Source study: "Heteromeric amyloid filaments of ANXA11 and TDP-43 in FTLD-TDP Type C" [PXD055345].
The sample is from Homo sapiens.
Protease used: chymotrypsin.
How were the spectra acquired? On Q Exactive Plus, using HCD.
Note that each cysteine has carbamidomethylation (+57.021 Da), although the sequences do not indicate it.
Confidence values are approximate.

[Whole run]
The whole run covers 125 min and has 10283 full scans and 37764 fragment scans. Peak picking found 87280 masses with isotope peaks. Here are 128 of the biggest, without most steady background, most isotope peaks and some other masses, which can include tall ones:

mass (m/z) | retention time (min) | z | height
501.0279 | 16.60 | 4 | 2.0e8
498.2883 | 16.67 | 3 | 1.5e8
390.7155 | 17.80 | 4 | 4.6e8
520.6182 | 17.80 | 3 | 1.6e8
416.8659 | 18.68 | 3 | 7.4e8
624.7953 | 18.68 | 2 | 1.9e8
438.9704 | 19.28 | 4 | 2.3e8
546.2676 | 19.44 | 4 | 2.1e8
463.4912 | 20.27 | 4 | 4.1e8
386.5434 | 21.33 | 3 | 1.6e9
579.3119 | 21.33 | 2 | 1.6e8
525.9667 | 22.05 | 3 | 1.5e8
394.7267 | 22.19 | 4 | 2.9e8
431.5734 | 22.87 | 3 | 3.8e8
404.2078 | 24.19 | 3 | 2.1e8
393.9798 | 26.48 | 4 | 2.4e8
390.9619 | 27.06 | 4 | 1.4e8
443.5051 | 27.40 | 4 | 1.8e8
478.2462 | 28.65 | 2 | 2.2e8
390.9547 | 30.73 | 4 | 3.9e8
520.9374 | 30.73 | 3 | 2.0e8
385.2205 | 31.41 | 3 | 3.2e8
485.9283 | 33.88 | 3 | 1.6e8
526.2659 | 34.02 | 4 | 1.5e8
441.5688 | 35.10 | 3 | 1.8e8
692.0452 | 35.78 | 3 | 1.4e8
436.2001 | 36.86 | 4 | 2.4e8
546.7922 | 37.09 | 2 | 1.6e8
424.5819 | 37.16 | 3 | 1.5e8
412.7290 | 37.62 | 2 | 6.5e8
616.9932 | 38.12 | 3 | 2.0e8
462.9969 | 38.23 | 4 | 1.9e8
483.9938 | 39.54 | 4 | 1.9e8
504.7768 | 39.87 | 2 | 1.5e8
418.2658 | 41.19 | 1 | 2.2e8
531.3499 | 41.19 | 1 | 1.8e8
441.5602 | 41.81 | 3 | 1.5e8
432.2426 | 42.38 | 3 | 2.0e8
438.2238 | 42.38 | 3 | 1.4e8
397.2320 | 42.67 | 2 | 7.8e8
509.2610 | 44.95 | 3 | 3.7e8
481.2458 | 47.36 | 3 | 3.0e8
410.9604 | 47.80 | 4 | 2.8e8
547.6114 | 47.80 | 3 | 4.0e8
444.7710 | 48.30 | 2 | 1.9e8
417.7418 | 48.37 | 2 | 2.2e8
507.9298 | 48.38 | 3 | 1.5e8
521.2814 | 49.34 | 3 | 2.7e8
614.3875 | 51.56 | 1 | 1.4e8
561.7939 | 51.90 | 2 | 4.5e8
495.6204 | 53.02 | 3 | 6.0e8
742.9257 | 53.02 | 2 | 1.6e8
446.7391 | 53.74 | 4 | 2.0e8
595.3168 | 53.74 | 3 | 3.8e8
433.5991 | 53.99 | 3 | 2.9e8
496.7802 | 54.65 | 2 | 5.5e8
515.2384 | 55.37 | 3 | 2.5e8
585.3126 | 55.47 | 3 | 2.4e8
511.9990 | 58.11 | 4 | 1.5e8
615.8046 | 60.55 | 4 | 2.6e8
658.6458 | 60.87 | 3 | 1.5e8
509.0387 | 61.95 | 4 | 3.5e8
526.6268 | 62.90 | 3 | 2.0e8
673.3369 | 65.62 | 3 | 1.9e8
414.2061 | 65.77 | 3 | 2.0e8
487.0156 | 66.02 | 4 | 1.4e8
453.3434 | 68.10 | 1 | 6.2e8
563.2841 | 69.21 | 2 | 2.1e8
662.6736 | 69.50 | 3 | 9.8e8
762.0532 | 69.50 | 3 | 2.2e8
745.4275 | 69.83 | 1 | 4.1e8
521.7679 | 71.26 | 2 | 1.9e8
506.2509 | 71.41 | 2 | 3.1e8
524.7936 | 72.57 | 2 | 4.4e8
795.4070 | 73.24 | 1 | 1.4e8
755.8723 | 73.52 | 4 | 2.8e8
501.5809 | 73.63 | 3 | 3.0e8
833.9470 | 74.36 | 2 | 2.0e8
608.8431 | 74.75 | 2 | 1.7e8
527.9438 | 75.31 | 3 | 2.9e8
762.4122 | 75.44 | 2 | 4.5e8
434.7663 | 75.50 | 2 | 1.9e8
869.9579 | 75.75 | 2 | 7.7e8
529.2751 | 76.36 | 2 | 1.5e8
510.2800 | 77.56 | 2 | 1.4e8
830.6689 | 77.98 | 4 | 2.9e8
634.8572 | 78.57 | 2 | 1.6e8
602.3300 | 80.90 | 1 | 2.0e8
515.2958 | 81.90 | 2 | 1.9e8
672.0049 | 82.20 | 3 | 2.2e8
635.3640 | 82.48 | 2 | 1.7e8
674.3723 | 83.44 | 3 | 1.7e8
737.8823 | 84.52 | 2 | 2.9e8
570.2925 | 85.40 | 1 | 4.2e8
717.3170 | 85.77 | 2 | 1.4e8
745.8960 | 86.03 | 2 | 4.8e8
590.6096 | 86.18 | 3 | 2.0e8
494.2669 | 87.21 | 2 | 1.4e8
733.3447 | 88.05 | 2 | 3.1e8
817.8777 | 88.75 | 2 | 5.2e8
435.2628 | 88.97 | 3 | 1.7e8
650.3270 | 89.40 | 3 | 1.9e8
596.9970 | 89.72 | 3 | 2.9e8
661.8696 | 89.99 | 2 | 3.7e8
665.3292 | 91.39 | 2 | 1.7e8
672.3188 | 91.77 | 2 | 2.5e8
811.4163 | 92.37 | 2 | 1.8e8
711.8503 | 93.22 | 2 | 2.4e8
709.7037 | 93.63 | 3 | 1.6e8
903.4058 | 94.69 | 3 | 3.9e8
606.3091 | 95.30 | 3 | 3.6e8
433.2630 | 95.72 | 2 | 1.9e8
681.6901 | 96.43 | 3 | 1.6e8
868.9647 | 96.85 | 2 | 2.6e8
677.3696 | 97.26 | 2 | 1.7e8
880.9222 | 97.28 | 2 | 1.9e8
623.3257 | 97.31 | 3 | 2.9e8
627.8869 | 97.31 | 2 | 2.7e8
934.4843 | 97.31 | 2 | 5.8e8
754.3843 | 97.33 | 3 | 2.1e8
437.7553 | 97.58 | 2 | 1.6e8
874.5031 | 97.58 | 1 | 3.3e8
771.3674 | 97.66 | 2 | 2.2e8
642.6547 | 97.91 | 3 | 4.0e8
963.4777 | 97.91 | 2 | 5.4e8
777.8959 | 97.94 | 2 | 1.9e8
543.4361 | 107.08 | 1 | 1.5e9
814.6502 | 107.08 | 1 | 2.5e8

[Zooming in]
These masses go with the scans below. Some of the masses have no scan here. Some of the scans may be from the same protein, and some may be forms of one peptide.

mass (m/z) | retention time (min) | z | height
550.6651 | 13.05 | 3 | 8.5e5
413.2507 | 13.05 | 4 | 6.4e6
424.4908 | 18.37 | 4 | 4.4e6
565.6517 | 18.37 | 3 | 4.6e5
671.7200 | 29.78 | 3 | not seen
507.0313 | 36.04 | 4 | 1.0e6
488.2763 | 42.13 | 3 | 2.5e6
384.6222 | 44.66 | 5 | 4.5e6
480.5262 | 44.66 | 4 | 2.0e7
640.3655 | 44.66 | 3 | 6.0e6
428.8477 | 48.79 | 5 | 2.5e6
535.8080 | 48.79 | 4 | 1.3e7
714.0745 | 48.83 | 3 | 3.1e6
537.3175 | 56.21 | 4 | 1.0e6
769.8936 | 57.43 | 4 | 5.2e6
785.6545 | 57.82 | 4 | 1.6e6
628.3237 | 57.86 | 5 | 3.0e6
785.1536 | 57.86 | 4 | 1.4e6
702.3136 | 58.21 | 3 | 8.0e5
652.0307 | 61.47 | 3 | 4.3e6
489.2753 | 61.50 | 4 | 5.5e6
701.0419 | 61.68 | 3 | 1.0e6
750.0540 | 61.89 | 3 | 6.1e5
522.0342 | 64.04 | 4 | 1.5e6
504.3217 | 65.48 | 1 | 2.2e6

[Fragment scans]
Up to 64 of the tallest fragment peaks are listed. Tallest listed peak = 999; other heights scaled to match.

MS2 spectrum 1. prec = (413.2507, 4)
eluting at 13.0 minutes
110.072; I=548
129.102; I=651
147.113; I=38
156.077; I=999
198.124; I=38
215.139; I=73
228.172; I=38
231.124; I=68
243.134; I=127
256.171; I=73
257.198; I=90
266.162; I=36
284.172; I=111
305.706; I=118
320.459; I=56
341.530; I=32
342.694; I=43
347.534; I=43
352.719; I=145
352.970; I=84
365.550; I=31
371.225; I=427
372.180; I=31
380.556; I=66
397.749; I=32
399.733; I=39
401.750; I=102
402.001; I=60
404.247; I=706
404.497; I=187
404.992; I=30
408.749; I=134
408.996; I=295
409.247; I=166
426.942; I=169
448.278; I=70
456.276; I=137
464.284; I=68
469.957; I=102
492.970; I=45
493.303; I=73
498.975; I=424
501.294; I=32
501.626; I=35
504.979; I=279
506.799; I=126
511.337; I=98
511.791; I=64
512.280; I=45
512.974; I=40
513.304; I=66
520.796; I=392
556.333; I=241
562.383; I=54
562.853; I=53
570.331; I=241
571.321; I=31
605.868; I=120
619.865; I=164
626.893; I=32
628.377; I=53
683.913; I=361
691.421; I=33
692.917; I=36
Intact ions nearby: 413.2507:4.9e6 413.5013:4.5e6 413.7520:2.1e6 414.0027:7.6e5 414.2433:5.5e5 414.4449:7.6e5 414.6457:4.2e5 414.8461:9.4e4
Labelled peaks:
m/z 156.077: y1
m/z 284.172: y2
m/z 511.337: y4
m/z 256.171: y4^2
m/z 305.706: y5^2
m/z 426.942: y10^3
m/z 320.459: y10^4
m/z 469.957: y11^3
m/z 352.719: y11^4
m/z 512.974: y12^3
m/z 243.134: b2
m/z 372.180: b3
m/z 342.694: b5^2
m/z 456.276: b7^2
m/z 520.796: b8^2
m/z 347.534: b8^3
m/z 570.331: b9^2
m/z 380.556: b9^3
m/z 619.865: b10^2
m/z 683.913: b11^2
m/z 498.975: b12^3
m/z 266.162: y2-H2O
m/z 198.124: y3-NH3^2
m/z 511.791: b8-H2O^2
m/z 512.280: b8-NH3^2
m/z 215.139: a2
m/z 408.749: parent-H2O^4
m/z 408.996: parent-NH3^4
m/z 228.172: internal VK
m/z 257.198: internal KK
m/z 110.072: imm H
m/z 352.970: y11^4 iso1
m/z 409.247: parent-NH3^4 iso1
m/z 513.304: y12^3 iso1
Match: LEERRVKEVVKKH, probability 99%
Source protein: Heat shock protein HSP 90-beta (HSP90AB1, P08238) (or a close relative)

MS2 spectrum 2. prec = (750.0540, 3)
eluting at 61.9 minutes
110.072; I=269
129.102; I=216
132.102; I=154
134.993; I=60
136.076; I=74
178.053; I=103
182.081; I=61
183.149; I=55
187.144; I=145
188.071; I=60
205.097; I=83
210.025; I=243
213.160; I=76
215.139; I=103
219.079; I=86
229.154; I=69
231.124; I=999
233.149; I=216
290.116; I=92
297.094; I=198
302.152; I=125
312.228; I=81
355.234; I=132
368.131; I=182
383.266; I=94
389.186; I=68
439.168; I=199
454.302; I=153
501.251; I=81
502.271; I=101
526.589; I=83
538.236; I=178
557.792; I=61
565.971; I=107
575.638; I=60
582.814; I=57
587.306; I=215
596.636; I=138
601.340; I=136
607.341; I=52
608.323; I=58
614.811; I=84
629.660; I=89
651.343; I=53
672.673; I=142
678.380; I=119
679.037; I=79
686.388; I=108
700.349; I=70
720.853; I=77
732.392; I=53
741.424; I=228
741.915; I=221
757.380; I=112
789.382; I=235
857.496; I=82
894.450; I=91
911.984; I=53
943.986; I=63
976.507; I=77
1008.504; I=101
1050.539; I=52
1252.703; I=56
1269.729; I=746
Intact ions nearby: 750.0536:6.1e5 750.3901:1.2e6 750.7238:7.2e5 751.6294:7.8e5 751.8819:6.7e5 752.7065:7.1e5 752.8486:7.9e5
Labelled peaks:
m/z 132.102: y1
m/z 233.149: y2
m/z 501.251: b8^2
m/z 557.792: b9^2
m/z 614.811: b10^2
m/z 720.853: b12^2
m/z 789.382: b13^2
m/z 894.450: b15^2
m/z 943.986: b16^2
m/z 1008.504: b17^2
m/z 215.139: y2-H2O
m/z 110.072: imm H
Match: M(ox)M(ox)AKKHLEINPDHPIVETL, probability 98%
Source protein: Heat shock protein HSP 90-beta (HSP90AB1, P08238)

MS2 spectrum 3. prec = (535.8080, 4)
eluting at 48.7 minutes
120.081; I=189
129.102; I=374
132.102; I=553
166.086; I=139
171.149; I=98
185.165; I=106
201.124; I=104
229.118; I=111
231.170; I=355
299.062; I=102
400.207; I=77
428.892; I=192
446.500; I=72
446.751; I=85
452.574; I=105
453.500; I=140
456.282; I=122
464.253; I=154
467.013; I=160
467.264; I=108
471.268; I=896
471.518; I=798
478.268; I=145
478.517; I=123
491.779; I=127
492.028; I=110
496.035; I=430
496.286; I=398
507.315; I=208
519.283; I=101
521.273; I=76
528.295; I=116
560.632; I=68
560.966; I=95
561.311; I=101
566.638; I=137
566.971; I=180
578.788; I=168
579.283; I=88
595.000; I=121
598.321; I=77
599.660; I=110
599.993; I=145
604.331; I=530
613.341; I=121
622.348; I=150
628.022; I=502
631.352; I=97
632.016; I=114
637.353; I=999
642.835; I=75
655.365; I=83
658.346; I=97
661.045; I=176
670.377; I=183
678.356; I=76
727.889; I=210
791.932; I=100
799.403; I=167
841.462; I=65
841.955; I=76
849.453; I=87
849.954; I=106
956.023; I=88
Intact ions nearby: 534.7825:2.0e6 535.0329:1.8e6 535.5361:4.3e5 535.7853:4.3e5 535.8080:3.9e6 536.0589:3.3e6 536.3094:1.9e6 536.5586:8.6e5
Labelled peaks:
m/z 132.102: y1
m/z 231.170: y2
m/z 613.341: b5
m/z 799.403: b7
m/z 400.207: b7^2
m/z 464.253: b8^2
m/z 521.273: b9^2
m/z 578.788: b10^2
m/z 642.835: b11^2
m/z 428.892: b11^3
m/z 678.356: b12^2
m/z 452.574: b12^3
m/z 727.889: b13^2
m/z 791.932: b14^2
m/z 528.295: b14^3
m/z 849.453: b15^2
m/z 566.638: b15^3
m/z 604.331: b16^3
m/z 637.353: b17^3
m/z 670.377: b18^3
m/z 456.282: internal VKDL
m/z 566.971: b15^3 iso1
m/z 849.954: b15^2 iso1
Match: RQKAEADKNDKAVKDLVVL, probability 99%
Source protein: Heat shock protein HSP 90-beta (HSP90AB1, P08238) (or a close relative)

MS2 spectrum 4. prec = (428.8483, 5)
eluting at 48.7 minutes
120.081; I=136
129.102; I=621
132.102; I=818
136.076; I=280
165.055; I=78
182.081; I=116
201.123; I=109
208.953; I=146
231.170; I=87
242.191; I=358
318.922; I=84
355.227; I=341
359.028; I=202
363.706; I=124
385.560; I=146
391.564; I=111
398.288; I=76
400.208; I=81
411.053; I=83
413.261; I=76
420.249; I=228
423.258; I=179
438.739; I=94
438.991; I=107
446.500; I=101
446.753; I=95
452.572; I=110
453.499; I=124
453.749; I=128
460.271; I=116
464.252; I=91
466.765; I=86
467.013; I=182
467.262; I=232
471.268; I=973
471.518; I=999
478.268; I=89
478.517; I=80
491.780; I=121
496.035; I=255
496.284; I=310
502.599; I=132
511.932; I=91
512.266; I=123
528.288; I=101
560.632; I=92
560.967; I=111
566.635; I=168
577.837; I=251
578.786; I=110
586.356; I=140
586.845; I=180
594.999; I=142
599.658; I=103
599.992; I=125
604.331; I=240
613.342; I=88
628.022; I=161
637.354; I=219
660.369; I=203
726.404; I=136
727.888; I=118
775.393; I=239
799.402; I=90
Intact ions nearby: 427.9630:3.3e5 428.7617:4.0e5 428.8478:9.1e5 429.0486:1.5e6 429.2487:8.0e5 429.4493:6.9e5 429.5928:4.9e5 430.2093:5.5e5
Same neutral mass as scan 3, in a different charge state and at about the same time. Shared peaks include scan 3's b12^3, b13^2, b14^3, b15^3, b16^3, b17^3, y1 and y2.
Labelled peaks:
m/z 132.102: y1
m/z 231.170: y2
m/z 413.261: b3
m/z 613.342: b5
m/z 799.402: b7
m/z 400.208: b7^2
m/z 464.252: b8^2
m/z 578.786: b10^2
m/z 452.572: b12^3
m/z 727.888: b13^2
m/z 528.288: b14^3
m/z 566.635: b15^3
m/z 604.331: b16^3
m/z 637.354: b17^3
m/z 512.266: b9-H2O^2
Match: RQKAEADKNDKAVKDLVVL, probability 99%
Source protein: Heat shock protein HSP 90-beta (HSP90AB1, P08238) (or a close relative)

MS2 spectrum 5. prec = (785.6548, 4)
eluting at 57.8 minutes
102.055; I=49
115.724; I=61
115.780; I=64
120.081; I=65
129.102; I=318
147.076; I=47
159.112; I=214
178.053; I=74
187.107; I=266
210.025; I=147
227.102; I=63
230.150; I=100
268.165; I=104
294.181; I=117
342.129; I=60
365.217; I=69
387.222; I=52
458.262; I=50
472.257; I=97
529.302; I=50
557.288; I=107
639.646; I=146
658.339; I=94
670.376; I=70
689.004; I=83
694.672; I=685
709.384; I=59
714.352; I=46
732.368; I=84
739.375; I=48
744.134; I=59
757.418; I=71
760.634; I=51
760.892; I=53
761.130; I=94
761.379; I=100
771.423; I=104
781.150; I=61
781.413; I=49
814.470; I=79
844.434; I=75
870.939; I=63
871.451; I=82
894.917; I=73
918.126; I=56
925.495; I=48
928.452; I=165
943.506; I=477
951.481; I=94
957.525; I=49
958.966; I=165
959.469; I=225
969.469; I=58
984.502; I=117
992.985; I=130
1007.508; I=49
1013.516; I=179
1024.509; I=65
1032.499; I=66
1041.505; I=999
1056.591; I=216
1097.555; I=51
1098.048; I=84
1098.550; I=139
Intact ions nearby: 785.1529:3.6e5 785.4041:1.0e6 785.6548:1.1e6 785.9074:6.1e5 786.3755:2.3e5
Labelled peaks:
m/z 294.181: y2
m/z 365.217: y3
m/z 709.384: y6
m/z 969.469: y8
m/z 1097.555: y9
m/z 870.939: y14^2
m/z 928.452: y15^2
m/z 992.985: y16^2
m/z 1041.505: y17^2
m/z 694.672: y17^3
m/z 1098.048: y18^2
m/z 732.368: y18^3
m/z 951.481: y24^3
m/z 984.502: y25^3
m/z 1013.516: y26^3
m/z 187.107: b2
m/z 387.222: b4
m/z 814.470: b8
m/z 943.506: b9
m/z 472.257: b9^2
m/z 1056.591: b10
m/z 1032.499: y17-H2O^2
m/z 268.165: b3-H2O
m/z 925.495: b9-H2O
m/z 159.112: a2
m/z 227.102: internal PE
m/z 230.150: internal TK
m/z 342.129: internal PED
m/z 458.262: internal VTKE
m/z 102.055: imm E
m/z 120.081: imm F
m/z 1098.550: y18^2 iso1
Match: VSVTKEGLELPEDEEEKKKMEESKAKF via the M+2 peak, probability 99%
Source protein: Heat shock protein HSP 90-beta (HSP90AB1, P08238)

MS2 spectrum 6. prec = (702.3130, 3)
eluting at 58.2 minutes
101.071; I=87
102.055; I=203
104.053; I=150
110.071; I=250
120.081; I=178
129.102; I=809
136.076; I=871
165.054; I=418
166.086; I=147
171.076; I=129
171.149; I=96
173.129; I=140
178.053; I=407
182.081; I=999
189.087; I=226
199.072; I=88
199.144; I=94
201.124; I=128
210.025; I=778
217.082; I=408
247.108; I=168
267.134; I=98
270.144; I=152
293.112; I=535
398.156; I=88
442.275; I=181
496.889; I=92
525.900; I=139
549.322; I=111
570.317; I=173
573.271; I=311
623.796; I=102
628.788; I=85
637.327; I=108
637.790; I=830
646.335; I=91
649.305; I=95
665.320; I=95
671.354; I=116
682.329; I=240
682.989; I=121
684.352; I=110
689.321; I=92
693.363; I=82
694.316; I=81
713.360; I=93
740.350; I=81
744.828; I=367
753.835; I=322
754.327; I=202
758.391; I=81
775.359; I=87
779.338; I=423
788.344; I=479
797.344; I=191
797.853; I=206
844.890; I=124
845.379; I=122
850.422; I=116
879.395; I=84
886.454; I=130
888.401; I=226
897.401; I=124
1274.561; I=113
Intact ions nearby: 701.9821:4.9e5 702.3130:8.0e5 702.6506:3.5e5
Labelled peaks:
m/z 182.081: y1
m/z 398.156: y3
m/z 570.317: b4
m/z 671.354: b5
m/z 758.391: b6
m/z 886.454: b7
m/z 573.271: b10^2
m/z 1274.561: b11
m/z 637.790: b11^2
m/z 753.835: b13^2
m/z 797.344: b14^2
m/z 897.401: b16^2
m/z 293.112: y2-H2O
m/z 628.788: b11-H2O^2
m/z 694.316: b12-H2O^2
m/z 744.828: b13-H2O^2
m/z 788.344: b14-H2O^2
m/z 844.890: b15-H2O^2
m/z 845.379: b15-NH3^2
m/z 888.401: b16-H2O^2
m/z 171.076: internal TS-H2O
m/z 173.129: internal SL-CO
m/z 189.087: internal TS
m/z 199.072: internal SE-H2O
m/z 201.124: internal SL
m/z 217.082: internal SE
m/z 101.071: imm Q
m/z 102.055: imm E
m/z 104.053: imm M
m/z 110.071: imm H
m/z 136.076: imm Y
Match: LRYHTSQSGDEMTSLSEY via the M+1 peak, probability 99%
Source protein: Heat shock protein HSP 90-beta (HSP90AB1, P08238)

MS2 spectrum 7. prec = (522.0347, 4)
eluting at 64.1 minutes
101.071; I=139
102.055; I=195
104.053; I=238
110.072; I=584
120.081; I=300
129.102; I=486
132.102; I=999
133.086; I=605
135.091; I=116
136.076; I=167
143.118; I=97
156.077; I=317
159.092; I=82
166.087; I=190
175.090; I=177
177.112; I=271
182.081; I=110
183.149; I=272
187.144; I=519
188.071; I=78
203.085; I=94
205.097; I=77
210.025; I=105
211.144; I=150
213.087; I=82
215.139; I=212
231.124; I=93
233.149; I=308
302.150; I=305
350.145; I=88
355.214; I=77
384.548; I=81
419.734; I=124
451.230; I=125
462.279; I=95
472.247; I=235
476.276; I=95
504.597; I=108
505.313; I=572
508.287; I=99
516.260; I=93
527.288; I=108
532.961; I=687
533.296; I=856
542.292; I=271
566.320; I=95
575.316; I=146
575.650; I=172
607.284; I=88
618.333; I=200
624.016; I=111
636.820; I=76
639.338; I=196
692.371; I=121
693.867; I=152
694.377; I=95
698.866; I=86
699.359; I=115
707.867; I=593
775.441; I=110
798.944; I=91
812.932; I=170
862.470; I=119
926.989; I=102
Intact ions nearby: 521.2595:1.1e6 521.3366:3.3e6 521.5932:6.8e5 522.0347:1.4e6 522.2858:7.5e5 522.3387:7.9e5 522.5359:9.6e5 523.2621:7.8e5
Against scan 2, the neutral mass is about 163.03 Da lighter. Shared peaks include scan 2's y1 and y2. Shifted by that mass, divided by the ion's charge: scan 2's b8^2 to 419.734 (b7^2 here), b9^2 to 476.276 (b8^2 here), b10^2 to 533.296 (b9^2 here), b12^2 to 639.338 (b11^2 here), b13^2 to 707.867 (b12^2 here).
Labelled peaks:
m/z 132.102: y1
m/z 233.149: y2
m/z 203.085: b2
m/z 355.214: b6^2
m/z 419.734: b7^2
m/z 476.276: b8^2
m/z 533.296: b9^2
m/z 639.338: b11^2
m/z 707.867: b12^2
m/z 472.247: b12^3
m/z 504.597: b13^3
m/z 812.932: b14^2
m/z 542.292: b14^3
m/z 862.470: b15^2
m/z 575.316: b15^3
m/z 926.989: b16^2
m/z 618.333: b16^3
m/z 215.139: y2-H2O
m/z 698.866: b12-H2O^2
m/z 699.359: b12-NH3^2
m/z 175.090: a2
m/z 183.149: internal PI-CO
m/z 211.144: internal PI
m/z 213.087: internal PD
m/z 350.145: internal PDH
m/z 508.287: internal KHLE
m/z 102.055: imm E
m/z 104.053: imm M
m/z 110.072: imm H
m/z 575.650: b15^3 iso1
Match: MAKKHLEINPDHPIVETL, probability 99%
Source protein: Heat shock protein HSP 90-beta (HSP90AB1, P08238)

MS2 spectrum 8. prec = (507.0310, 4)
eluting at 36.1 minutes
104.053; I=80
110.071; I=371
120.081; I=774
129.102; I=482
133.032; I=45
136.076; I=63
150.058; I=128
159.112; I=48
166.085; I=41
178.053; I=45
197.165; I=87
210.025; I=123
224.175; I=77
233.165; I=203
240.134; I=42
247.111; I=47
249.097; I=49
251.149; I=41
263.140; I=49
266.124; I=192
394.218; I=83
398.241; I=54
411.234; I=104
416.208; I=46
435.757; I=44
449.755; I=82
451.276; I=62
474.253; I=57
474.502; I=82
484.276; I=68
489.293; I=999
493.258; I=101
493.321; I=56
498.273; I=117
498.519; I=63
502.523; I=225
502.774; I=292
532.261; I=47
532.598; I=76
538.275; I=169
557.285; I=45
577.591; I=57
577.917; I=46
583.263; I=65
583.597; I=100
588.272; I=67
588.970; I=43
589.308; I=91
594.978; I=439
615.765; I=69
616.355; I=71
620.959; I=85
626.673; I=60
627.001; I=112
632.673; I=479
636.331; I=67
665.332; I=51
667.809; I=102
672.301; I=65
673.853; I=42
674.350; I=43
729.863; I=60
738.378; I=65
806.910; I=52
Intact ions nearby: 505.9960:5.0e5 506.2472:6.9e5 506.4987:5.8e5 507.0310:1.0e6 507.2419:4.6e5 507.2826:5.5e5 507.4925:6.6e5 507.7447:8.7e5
Labelled peaks:
m/z 411.234: y10^3
m/z 673.853: y11^2
m/z 738.378: y12^2
m/z 806.910: y13^2
m/z 538.275: y13^3
m/z 594.978: y15^3
m/z 632.673: y16^3
m/z 729.863: y12-NH3^2
m/z 224.175: b2-H2O
m/z 502.523: parent-NH3^4
m/z 110.071: imm H
m/z 502.774: parent-NH3^4 iso1
m/z 674.350: y11^2 iso1
Match: KLGIHEDSTNRRRLSEL via the M+1 peak, probability 90%
Source protein: Heat shock protein HSP 90-beta (HSP90AB1, P08238)

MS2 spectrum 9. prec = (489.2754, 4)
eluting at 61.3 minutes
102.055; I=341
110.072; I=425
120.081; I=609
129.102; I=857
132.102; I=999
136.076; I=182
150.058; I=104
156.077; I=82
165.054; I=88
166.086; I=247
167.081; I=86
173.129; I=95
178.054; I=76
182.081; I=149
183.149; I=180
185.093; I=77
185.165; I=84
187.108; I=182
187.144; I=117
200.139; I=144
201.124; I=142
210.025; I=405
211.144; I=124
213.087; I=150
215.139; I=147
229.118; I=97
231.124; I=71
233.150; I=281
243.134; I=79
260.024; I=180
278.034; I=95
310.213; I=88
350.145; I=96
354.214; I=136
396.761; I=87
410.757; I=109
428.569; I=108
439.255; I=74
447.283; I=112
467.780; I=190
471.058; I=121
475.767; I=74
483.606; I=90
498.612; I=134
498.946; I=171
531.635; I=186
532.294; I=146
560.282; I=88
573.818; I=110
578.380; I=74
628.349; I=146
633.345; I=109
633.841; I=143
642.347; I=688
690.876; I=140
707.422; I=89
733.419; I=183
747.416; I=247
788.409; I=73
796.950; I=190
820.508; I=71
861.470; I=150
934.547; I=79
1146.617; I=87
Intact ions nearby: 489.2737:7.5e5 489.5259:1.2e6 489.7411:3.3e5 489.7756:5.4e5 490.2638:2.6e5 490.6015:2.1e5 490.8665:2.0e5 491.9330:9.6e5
Compared with scan 7, the neutral mass is about 131.04 Da lighter. Shared peaks include that scan's y1 and y2. Shifted by that mass, divided by the ion's charge: that scan's b7^2 to 354.214 (b6^2 here), b8^2 to 410.757 (b7^2 here), b9^2 to 467.780 (b8^2 here), b11^2 to 573.818 (b10^2 here), b12^2 to 642.347 (b11^2 here).
Labelled peaks:
m/z 132.102: y1
m/z 233.150: y2
m/z 628.349: y16^3
m/z 200.139: b2
m/z 578.380: b5
m/z 707.422: b6
m/z 354.214: b6^2
m/z 820.508: b7
m/z 410.757: b7^2
m/z 934.547: b8
m/z 467.780: b8^2
m/z 573.818: b10^2
m/z 642.347: b11^2
m/z 428.569: b11^3
m/z 690.876: b12^2
m/z 747.416: b13^2
m/z 498.612: b13^3
m/z 796.950: b14^2
m/z 531.635: b14^3
m/z 861.470: b15^2
m/z 215.139: y2-H2O
m/z 447.283: b4-H2O
m/z 633.345: b11-H2O^2
m/z 183.149: internal PI-CO
m/z 185.093: internal PD-CO
m/z 201.124: internal VE-CO
m/z 211.144: internal PI
m/z 213.087: internal PD
m/z 229.118: internal VE
m/z 243.134: internal LE
m/z 310.213: internal PIV
m/z 350.145: internal PDH
m/z 439.255: internal PIVE
m/z 560.282: internal PDHPI
m/z 102.055: imm E
m/z 110.072: imm H
m/z 498.946: b13^3 iso1
m/z 633.841: b11-H2O^2 iso1
Match: AKKHLEINPDHPIVETL, probability 99%
Source protein: Heat shock protein HSP 90-beta (HSP90AB1, P08238)

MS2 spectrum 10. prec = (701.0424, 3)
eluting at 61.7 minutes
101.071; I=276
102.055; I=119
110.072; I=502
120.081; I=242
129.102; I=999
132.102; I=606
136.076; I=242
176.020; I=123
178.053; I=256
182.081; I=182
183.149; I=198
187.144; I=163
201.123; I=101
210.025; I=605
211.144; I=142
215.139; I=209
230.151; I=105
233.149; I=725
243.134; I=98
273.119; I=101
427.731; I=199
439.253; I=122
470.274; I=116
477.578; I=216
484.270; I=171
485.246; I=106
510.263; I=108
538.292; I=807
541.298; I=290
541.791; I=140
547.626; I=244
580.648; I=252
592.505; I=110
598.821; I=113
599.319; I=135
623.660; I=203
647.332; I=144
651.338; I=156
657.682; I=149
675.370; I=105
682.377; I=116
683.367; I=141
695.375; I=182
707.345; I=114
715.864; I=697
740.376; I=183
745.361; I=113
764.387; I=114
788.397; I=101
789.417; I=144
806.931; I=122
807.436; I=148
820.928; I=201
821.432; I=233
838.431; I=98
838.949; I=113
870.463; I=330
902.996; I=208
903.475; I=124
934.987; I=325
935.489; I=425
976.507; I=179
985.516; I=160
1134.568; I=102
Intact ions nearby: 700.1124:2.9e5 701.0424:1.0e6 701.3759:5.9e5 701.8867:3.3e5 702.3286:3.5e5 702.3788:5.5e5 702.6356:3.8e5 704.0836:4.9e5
Relative to scan 7, the neutral mass is about 16.00 Da heavier. Recurring here: scan 7's y1 and y2. Moved by the same mass, divided by the ion's charge: scan 7's b7^2 to 427.731, b8^2 to 484.270, b9^2 to 541.298, b11^2 to 647.332, b12^2 to 715.864.
Labelled peaks:
m/z 132.102: y1
m/z 233.149: y2
m/z 1134.568: y10
m/z 427.731: b7^2
m/z 484.270: b8^2
m/z 541.298: b9^2
m/z 647.332: b11^2
m/z 715.864: b12^2
m/z 764.387: b13^2
m/z 820.928: b14^2
m/z 870.463: b15^2
m/z 934.987: b16^2
m/z 985.516: b17^2
m/z 215.139: y2-H2O
m/z 707.345: b12-NH3^2
m/z 976.507: b17-H2O^2
m/z 695.375: parent-NH3^3
m/z 439.253: internal PIVE
m/z 102.055: imm E
m/z 110.072: imm H
m/z 821.432: b14^2 iso1
m/z 935.489: b16^2 iso1
Match: M(ox)AKKHLEINPDHPIVETL, probability 95%
Source protein: Heat shock protein HSP 90-beta (HSP90AB1, P08238)

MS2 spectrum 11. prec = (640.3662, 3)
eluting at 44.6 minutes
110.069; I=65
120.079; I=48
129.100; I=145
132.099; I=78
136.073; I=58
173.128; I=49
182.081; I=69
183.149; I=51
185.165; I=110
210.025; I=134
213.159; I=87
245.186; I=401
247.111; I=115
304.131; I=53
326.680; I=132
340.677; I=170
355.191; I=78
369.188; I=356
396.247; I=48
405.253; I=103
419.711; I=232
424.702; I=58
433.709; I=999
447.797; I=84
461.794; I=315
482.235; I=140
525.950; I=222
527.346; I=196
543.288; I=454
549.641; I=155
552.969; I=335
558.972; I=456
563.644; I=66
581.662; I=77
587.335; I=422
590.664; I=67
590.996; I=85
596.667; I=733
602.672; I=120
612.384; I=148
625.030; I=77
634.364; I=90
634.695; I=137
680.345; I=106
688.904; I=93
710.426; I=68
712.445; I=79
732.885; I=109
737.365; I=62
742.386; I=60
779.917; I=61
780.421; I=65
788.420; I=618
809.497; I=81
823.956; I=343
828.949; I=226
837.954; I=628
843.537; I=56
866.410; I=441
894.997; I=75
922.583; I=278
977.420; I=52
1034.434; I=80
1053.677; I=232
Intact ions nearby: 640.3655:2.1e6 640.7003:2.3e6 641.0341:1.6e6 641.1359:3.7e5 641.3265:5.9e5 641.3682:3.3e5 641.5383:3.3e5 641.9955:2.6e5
Labelled peaks:
m/z 132.099: y1
m/z 245.186: y2
m/z 843.537: y8
m/z 1053.677: y10
m/z 527.346: y10^2
m/z 688.904: y13^2
m/z 543.288: b5
m/z 680.345: b6
m/z 340.677: b6^2
m/z 737.365: b7
m/z 369.188: b7^2
m/z 866.410: b8
m/z 433.709: b8^2
m/z 482.235: b9^2
m/z 788.420: b15^2
m/z 837.954: b16^2
m/z 424.702: b8-H2O^2
m/z 828.949: b16-H2O^2
m/z 173.128: a2
m/z 634.364: parent-H2O^3
m/z 634.695: parent-NH3^3
m/z 185.165: internal VI-CO
m/z 213.159: internal VI
m/z 110.069: imm H
Match: TVRADHGEPIGRGTKVIL, probability 99%
Source protein: Heat shock protein HSP 90-beta (HSP90AB1, P08238)

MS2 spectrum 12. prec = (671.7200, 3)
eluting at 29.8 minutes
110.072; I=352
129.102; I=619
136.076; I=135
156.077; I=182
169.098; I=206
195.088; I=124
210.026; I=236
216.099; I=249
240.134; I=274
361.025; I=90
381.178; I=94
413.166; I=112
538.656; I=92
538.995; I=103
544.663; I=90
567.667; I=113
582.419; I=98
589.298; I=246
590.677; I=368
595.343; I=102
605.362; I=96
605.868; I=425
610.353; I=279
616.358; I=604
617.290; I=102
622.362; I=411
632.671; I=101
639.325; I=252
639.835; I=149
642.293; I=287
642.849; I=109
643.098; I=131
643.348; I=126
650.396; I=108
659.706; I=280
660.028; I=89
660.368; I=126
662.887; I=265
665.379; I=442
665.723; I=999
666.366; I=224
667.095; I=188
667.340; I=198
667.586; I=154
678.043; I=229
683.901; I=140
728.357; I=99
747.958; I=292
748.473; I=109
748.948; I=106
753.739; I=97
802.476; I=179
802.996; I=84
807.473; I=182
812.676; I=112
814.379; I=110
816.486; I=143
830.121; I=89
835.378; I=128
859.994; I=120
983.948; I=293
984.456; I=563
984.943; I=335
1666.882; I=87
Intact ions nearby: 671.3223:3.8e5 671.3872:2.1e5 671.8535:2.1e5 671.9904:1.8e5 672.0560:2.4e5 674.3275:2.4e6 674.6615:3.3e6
Labelled peaks: no assignments
Match: unidentified

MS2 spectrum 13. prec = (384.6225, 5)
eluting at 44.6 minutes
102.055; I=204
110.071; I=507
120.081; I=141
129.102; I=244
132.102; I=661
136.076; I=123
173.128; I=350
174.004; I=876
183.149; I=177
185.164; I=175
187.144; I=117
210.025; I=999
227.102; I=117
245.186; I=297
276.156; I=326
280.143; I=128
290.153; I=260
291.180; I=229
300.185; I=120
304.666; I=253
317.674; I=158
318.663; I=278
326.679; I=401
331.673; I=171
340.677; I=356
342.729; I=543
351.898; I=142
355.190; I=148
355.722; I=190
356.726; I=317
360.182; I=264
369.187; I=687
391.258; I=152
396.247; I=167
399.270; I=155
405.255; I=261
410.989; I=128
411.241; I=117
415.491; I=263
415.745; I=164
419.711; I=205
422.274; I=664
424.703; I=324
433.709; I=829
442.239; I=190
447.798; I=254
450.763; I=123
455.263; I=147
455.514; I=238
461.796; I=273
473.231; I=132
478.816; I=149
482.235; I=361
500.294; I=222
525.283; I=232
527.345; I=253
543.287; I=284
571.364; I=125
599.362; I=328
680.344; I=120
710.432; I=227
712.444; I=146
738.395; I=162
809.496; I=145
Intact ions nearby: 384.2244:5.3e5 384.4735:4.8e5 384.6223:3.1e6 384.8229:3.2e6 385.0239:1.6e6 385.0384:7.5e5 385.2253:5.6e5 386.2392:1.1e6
Same neutral mass as scan 11, in a different charge state and at about the same time. Shared peaks include scan 11's b6, b6^2, b7^2, b8^2, b9^2, y1, y2 and y10^2.
Labelled peaks:
m/z 132.102: y1
m/z 245.186: y2
m/z 422.274: y8^2
m/z 478.816: y9^2
m/z 527.345: y10^2
m/z 351.898: y10^3
m/z 543.287: b5
m/z 680.344: b6
m/z 340.677: b6^2
m/z 369.187: b7^2
m/z 433.709: b8^2
m/z 482.235: b9^2
m/z 331.673: b6-H2O^2
m/z 360.182: b7-H2O^2
m/z 424.703: b8-H2O^2
m/z 473.231: b9-H2O^2
m/z 173.128: a2
m/z 442.239: internal VRAD
m/z 102.055: imm E
m/z 110.071: imm H
Match: TVRADHGEPIGRGTKVIL, probability 90%
Source protein: Heat shock protein HSP 90-beta (HSP90AB1, P08238)

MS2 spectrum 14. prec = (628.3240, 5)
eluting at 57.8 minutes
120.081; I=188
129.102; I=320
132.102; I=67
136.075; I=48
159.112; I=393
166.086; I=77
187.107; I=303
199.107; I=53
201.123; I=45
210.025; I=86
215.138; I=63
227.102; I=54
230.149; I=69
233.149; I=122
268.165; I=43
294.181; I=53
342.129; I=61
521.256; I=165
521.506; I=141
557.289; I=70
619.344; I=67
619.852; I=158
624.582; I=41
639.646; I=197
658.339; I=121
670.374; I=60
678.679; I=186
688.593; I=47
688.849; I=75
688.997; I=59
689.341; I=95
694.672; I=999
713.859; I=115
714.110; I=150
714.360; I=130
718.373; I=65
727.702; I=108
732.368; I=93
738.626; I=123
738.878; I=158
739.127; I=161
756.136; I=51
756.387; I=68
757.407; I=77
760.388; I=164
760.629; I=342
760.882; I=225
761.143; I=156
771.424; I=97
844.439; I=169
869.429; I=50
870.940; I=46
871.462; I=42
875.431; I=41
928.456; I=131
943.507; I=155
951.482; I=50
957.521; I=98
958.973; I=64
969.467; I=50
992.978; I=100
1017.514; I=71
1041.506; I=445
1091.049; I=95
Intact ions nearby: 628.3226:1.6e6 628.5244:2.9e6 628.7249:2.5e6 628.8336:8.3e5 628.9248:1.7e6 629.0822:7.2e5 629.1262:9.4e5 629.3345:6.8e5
Labelled peaks:
m/z 166.086: y1
m/z 294.181: y2
m/z 969.467: y8
m/z 870.940: y14^2
m/z 928.456: y15^2
m/z 992.978: y16^2
m/z 1041.506: y17^2
m/z 694.672: y17^3
m/z 732.368: y18^3
m/z 951.482: y24^3
m/z 187.107: b2
m/z 943.507: b9
m/z 268.165: b3-H2O
m/z 159.112: a2
m/z 342.129: internal PED
m/z 120.081: imm F
Match: VSVTKEGLELPEDEEEKKKMEESKAKF, probability 90%
Source protein: Heat shock protein HSP 90-beta (HSP90AB1, P08238)

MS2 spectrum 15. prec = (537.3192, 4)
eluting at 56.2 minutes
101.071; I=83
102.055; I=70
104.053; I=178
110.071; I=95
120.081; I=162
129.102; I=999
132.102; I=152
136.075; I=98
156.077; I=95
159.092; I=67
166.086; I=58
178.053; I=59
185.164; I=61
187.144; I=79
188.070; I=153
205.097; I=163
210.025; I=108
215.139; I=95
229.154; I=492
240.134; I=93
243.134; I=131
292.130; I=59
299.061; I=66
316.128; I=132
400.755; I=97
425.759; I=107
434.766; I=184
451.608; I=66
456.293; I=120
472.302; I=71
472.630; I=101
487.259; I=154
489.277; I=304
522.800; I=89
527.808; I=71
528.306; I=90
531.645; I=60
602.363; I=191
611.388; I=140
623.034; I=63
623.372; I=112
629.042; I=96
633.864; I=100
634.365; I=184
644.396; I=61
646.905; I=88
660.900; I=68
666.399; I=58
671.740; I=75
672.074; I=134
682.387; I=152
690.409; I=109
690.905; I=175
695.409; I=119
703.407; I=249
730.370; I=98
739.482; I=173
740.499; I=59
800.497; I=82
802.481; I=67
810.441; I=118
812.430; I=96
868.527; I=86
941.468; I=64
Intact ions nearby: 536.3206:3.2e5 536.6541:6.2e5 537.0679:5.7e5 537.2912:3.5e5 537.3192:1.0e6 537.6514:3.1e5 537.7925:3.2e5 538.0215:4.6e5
Labelled peaks:
m/z 132.102: y1
m/z 489.277: y4
m/z 602.363: y5
m/z 703.407: y6
m/z 802.481: y7
m/z 472.302: y12^3
m/z 629.042: y16^3
m/z 671.740: y17^3
m/z 730.370: b6
m/z 102.055: imm E
m/z 104.053: imm M
m/z 672.074: y17^3 iso1
Match: MKEILDKKVEKVTISNRL via the M+2 peak, probability 90%
Source protein: Heat shock protein HSP 90-beta (HSP90AB1, P08238) (or a close relative)

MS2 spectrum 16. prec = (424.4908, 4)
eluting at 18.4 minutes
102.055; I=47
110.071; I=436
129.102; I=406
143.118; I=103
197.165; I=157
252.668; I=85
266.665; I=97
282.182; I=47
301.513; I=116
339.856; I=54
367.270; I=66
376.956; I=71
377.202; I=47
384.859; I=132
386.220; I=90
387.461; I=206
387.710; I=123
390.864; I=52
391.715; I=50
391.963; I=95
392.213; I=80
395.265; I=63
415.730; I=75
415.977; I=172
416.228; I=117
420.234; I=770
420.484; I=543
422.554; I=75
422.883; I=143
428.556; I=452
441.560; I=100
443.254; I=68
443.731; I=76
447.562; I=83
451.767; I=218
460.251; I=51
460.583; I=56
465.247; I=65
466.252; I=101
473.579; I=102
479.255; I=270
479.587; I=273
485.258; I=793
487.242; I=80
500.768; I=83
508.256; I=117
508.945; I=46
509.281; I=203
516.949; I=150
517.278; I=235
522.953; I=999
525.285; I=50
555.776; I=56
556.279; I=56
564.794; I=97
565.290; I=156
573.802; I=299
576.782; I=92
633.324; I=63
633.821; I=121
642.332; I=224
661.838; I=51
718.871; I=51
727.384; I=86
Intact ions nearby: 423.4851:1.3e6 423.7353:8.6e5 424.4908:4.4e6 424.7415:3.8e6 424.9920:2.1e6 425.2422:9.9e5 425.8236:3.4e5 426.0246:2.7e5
Labelled peaks:
m/z 451.767: y7^2
m/z 301.513: y7^3
m/z 509.281: y8^2
m/z 339.856: y8^3
m/z 573.802: y9^2
m/z 642.332: y10^2
m/z 428.556: y10^3
m/z 466.252: y11^3
m/z 727.384: y12^2
m/z 485.258: y12^3
m/z 522.953: y13^3
m/z 443.254: y7-NH3^2
m/z 500.768: y8-NH3^2
m/z 564.794: y9-H2O^2
m/z 565.290: y9-NH3^2
m/z 633.324: y10-H2O^2
m/z 633.821: y10-NH3^2
m/z 718.871: y12-NH3^2
m/z 282.182: b3-NH3
m/z 395.265: b4-NH3
m/z 266.665: b5-NH3^2
m/z 420.234: parent-NH3^4
m/z 102.055: imm E
m/z 110.071: imm H
m/z 420.484: parent-NH3^4 iso1
Match: KLGIHEDSTNRRRL, probability 99%
Source protein: Heat shock protein HSP 90-beta (HSP90AB1, P08238)

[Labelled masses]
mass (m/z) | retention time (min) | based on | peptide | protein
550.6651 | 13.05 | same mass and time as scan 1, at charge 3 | LEERRVKEVVKKH | HSP90AB1 (or a close relative)
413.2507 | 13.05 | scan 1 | LEERRVKEVVKKH | HSP90AB1 (or a close relative)
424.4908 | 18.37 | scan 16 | KLGIHEDSTNRRRL | HSP90AB1
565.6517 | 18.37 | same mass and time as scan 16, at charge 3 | KLGIHEDSTNRRRL | HSP90AB1
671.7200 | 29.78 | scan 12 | unknown | -
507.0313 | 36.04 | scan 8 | KLGIHEDSTNRRRLSEL via the M+1 peak | HSP90AB1
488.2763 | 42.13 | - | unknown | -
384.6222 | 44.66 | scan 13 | TVRADHGEPIGRGTKVIL | HSP90AB1
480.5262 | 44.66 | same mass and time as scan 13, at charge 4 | TVRADHGEPIGRGTKVIL | HSP90AB1
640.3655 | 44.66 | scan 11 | TVRADHGEPIGRGTKVIL | HSP90AB1
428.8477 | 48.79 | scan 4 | RQKAEADKNDKAVKDLVVL | HSP90AB1 (or a close relative)
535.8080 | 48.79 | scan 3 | RQKAEADKNDKAVKDLVVL | HSP90AB1 (or a close relative)
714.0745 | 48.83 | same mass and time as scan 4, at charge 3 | RQKAEADKNDKAVKDLVVL | HSP90AB1 (or a close relative)
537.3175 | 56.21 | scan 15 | MKEILDKKVEKVTISNRL via the M+2 peak | HSP90AB1 (or a close relative)
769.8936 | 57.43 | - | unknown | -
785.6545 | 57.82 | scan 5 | VSVTKEGLELPEDEEEKKKMEESKAKF via the M+2 peak | HSP90AB1
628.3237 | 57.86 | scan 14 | VSVTKEGLELPEDEEEKKKMEESKAKF | HSP90AB1
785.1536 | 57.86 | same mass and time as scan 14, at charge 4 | VSVTKEGLELPEDEEEKKKMEESKAKF | HSP90AB1
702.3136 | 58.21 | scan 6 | LRYHTSQSGDEMTSLSEY via the M+1 peak | HSP90AB1
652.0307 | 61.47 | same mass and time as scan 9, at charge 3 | AKKHLEINPDHPIVETL | HSP90AB1
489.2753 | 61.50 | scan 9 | AKKHLEINPDHPIVETL | HSP90AB1
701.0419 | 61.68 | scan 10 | M(ox)AKKHLEINPDHPIVETL | HSP90AB1
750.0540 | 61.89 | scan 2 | M(ox)M(ox)AKKHLEINPDHPIVETL | HSP90AB1
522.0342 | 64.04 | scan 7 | MAKKHLEINPDHPIVETL | HSP90AB1
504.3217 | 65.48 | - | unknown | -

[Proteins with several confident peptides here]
- Scans 1, 2, 3, 4, 5, 6, 7, 8, 9, 10, 11, 13, 14, 15 and 16: 11 peptides of Heat shock protein HSP 90-beta (HSP90AB1, P08238). These scans cover residues 166-183, 193-205, 438-472, 534-560, 567-584 and 620-657 of its 724 residues. 3 of the peptides could also come from a close relative.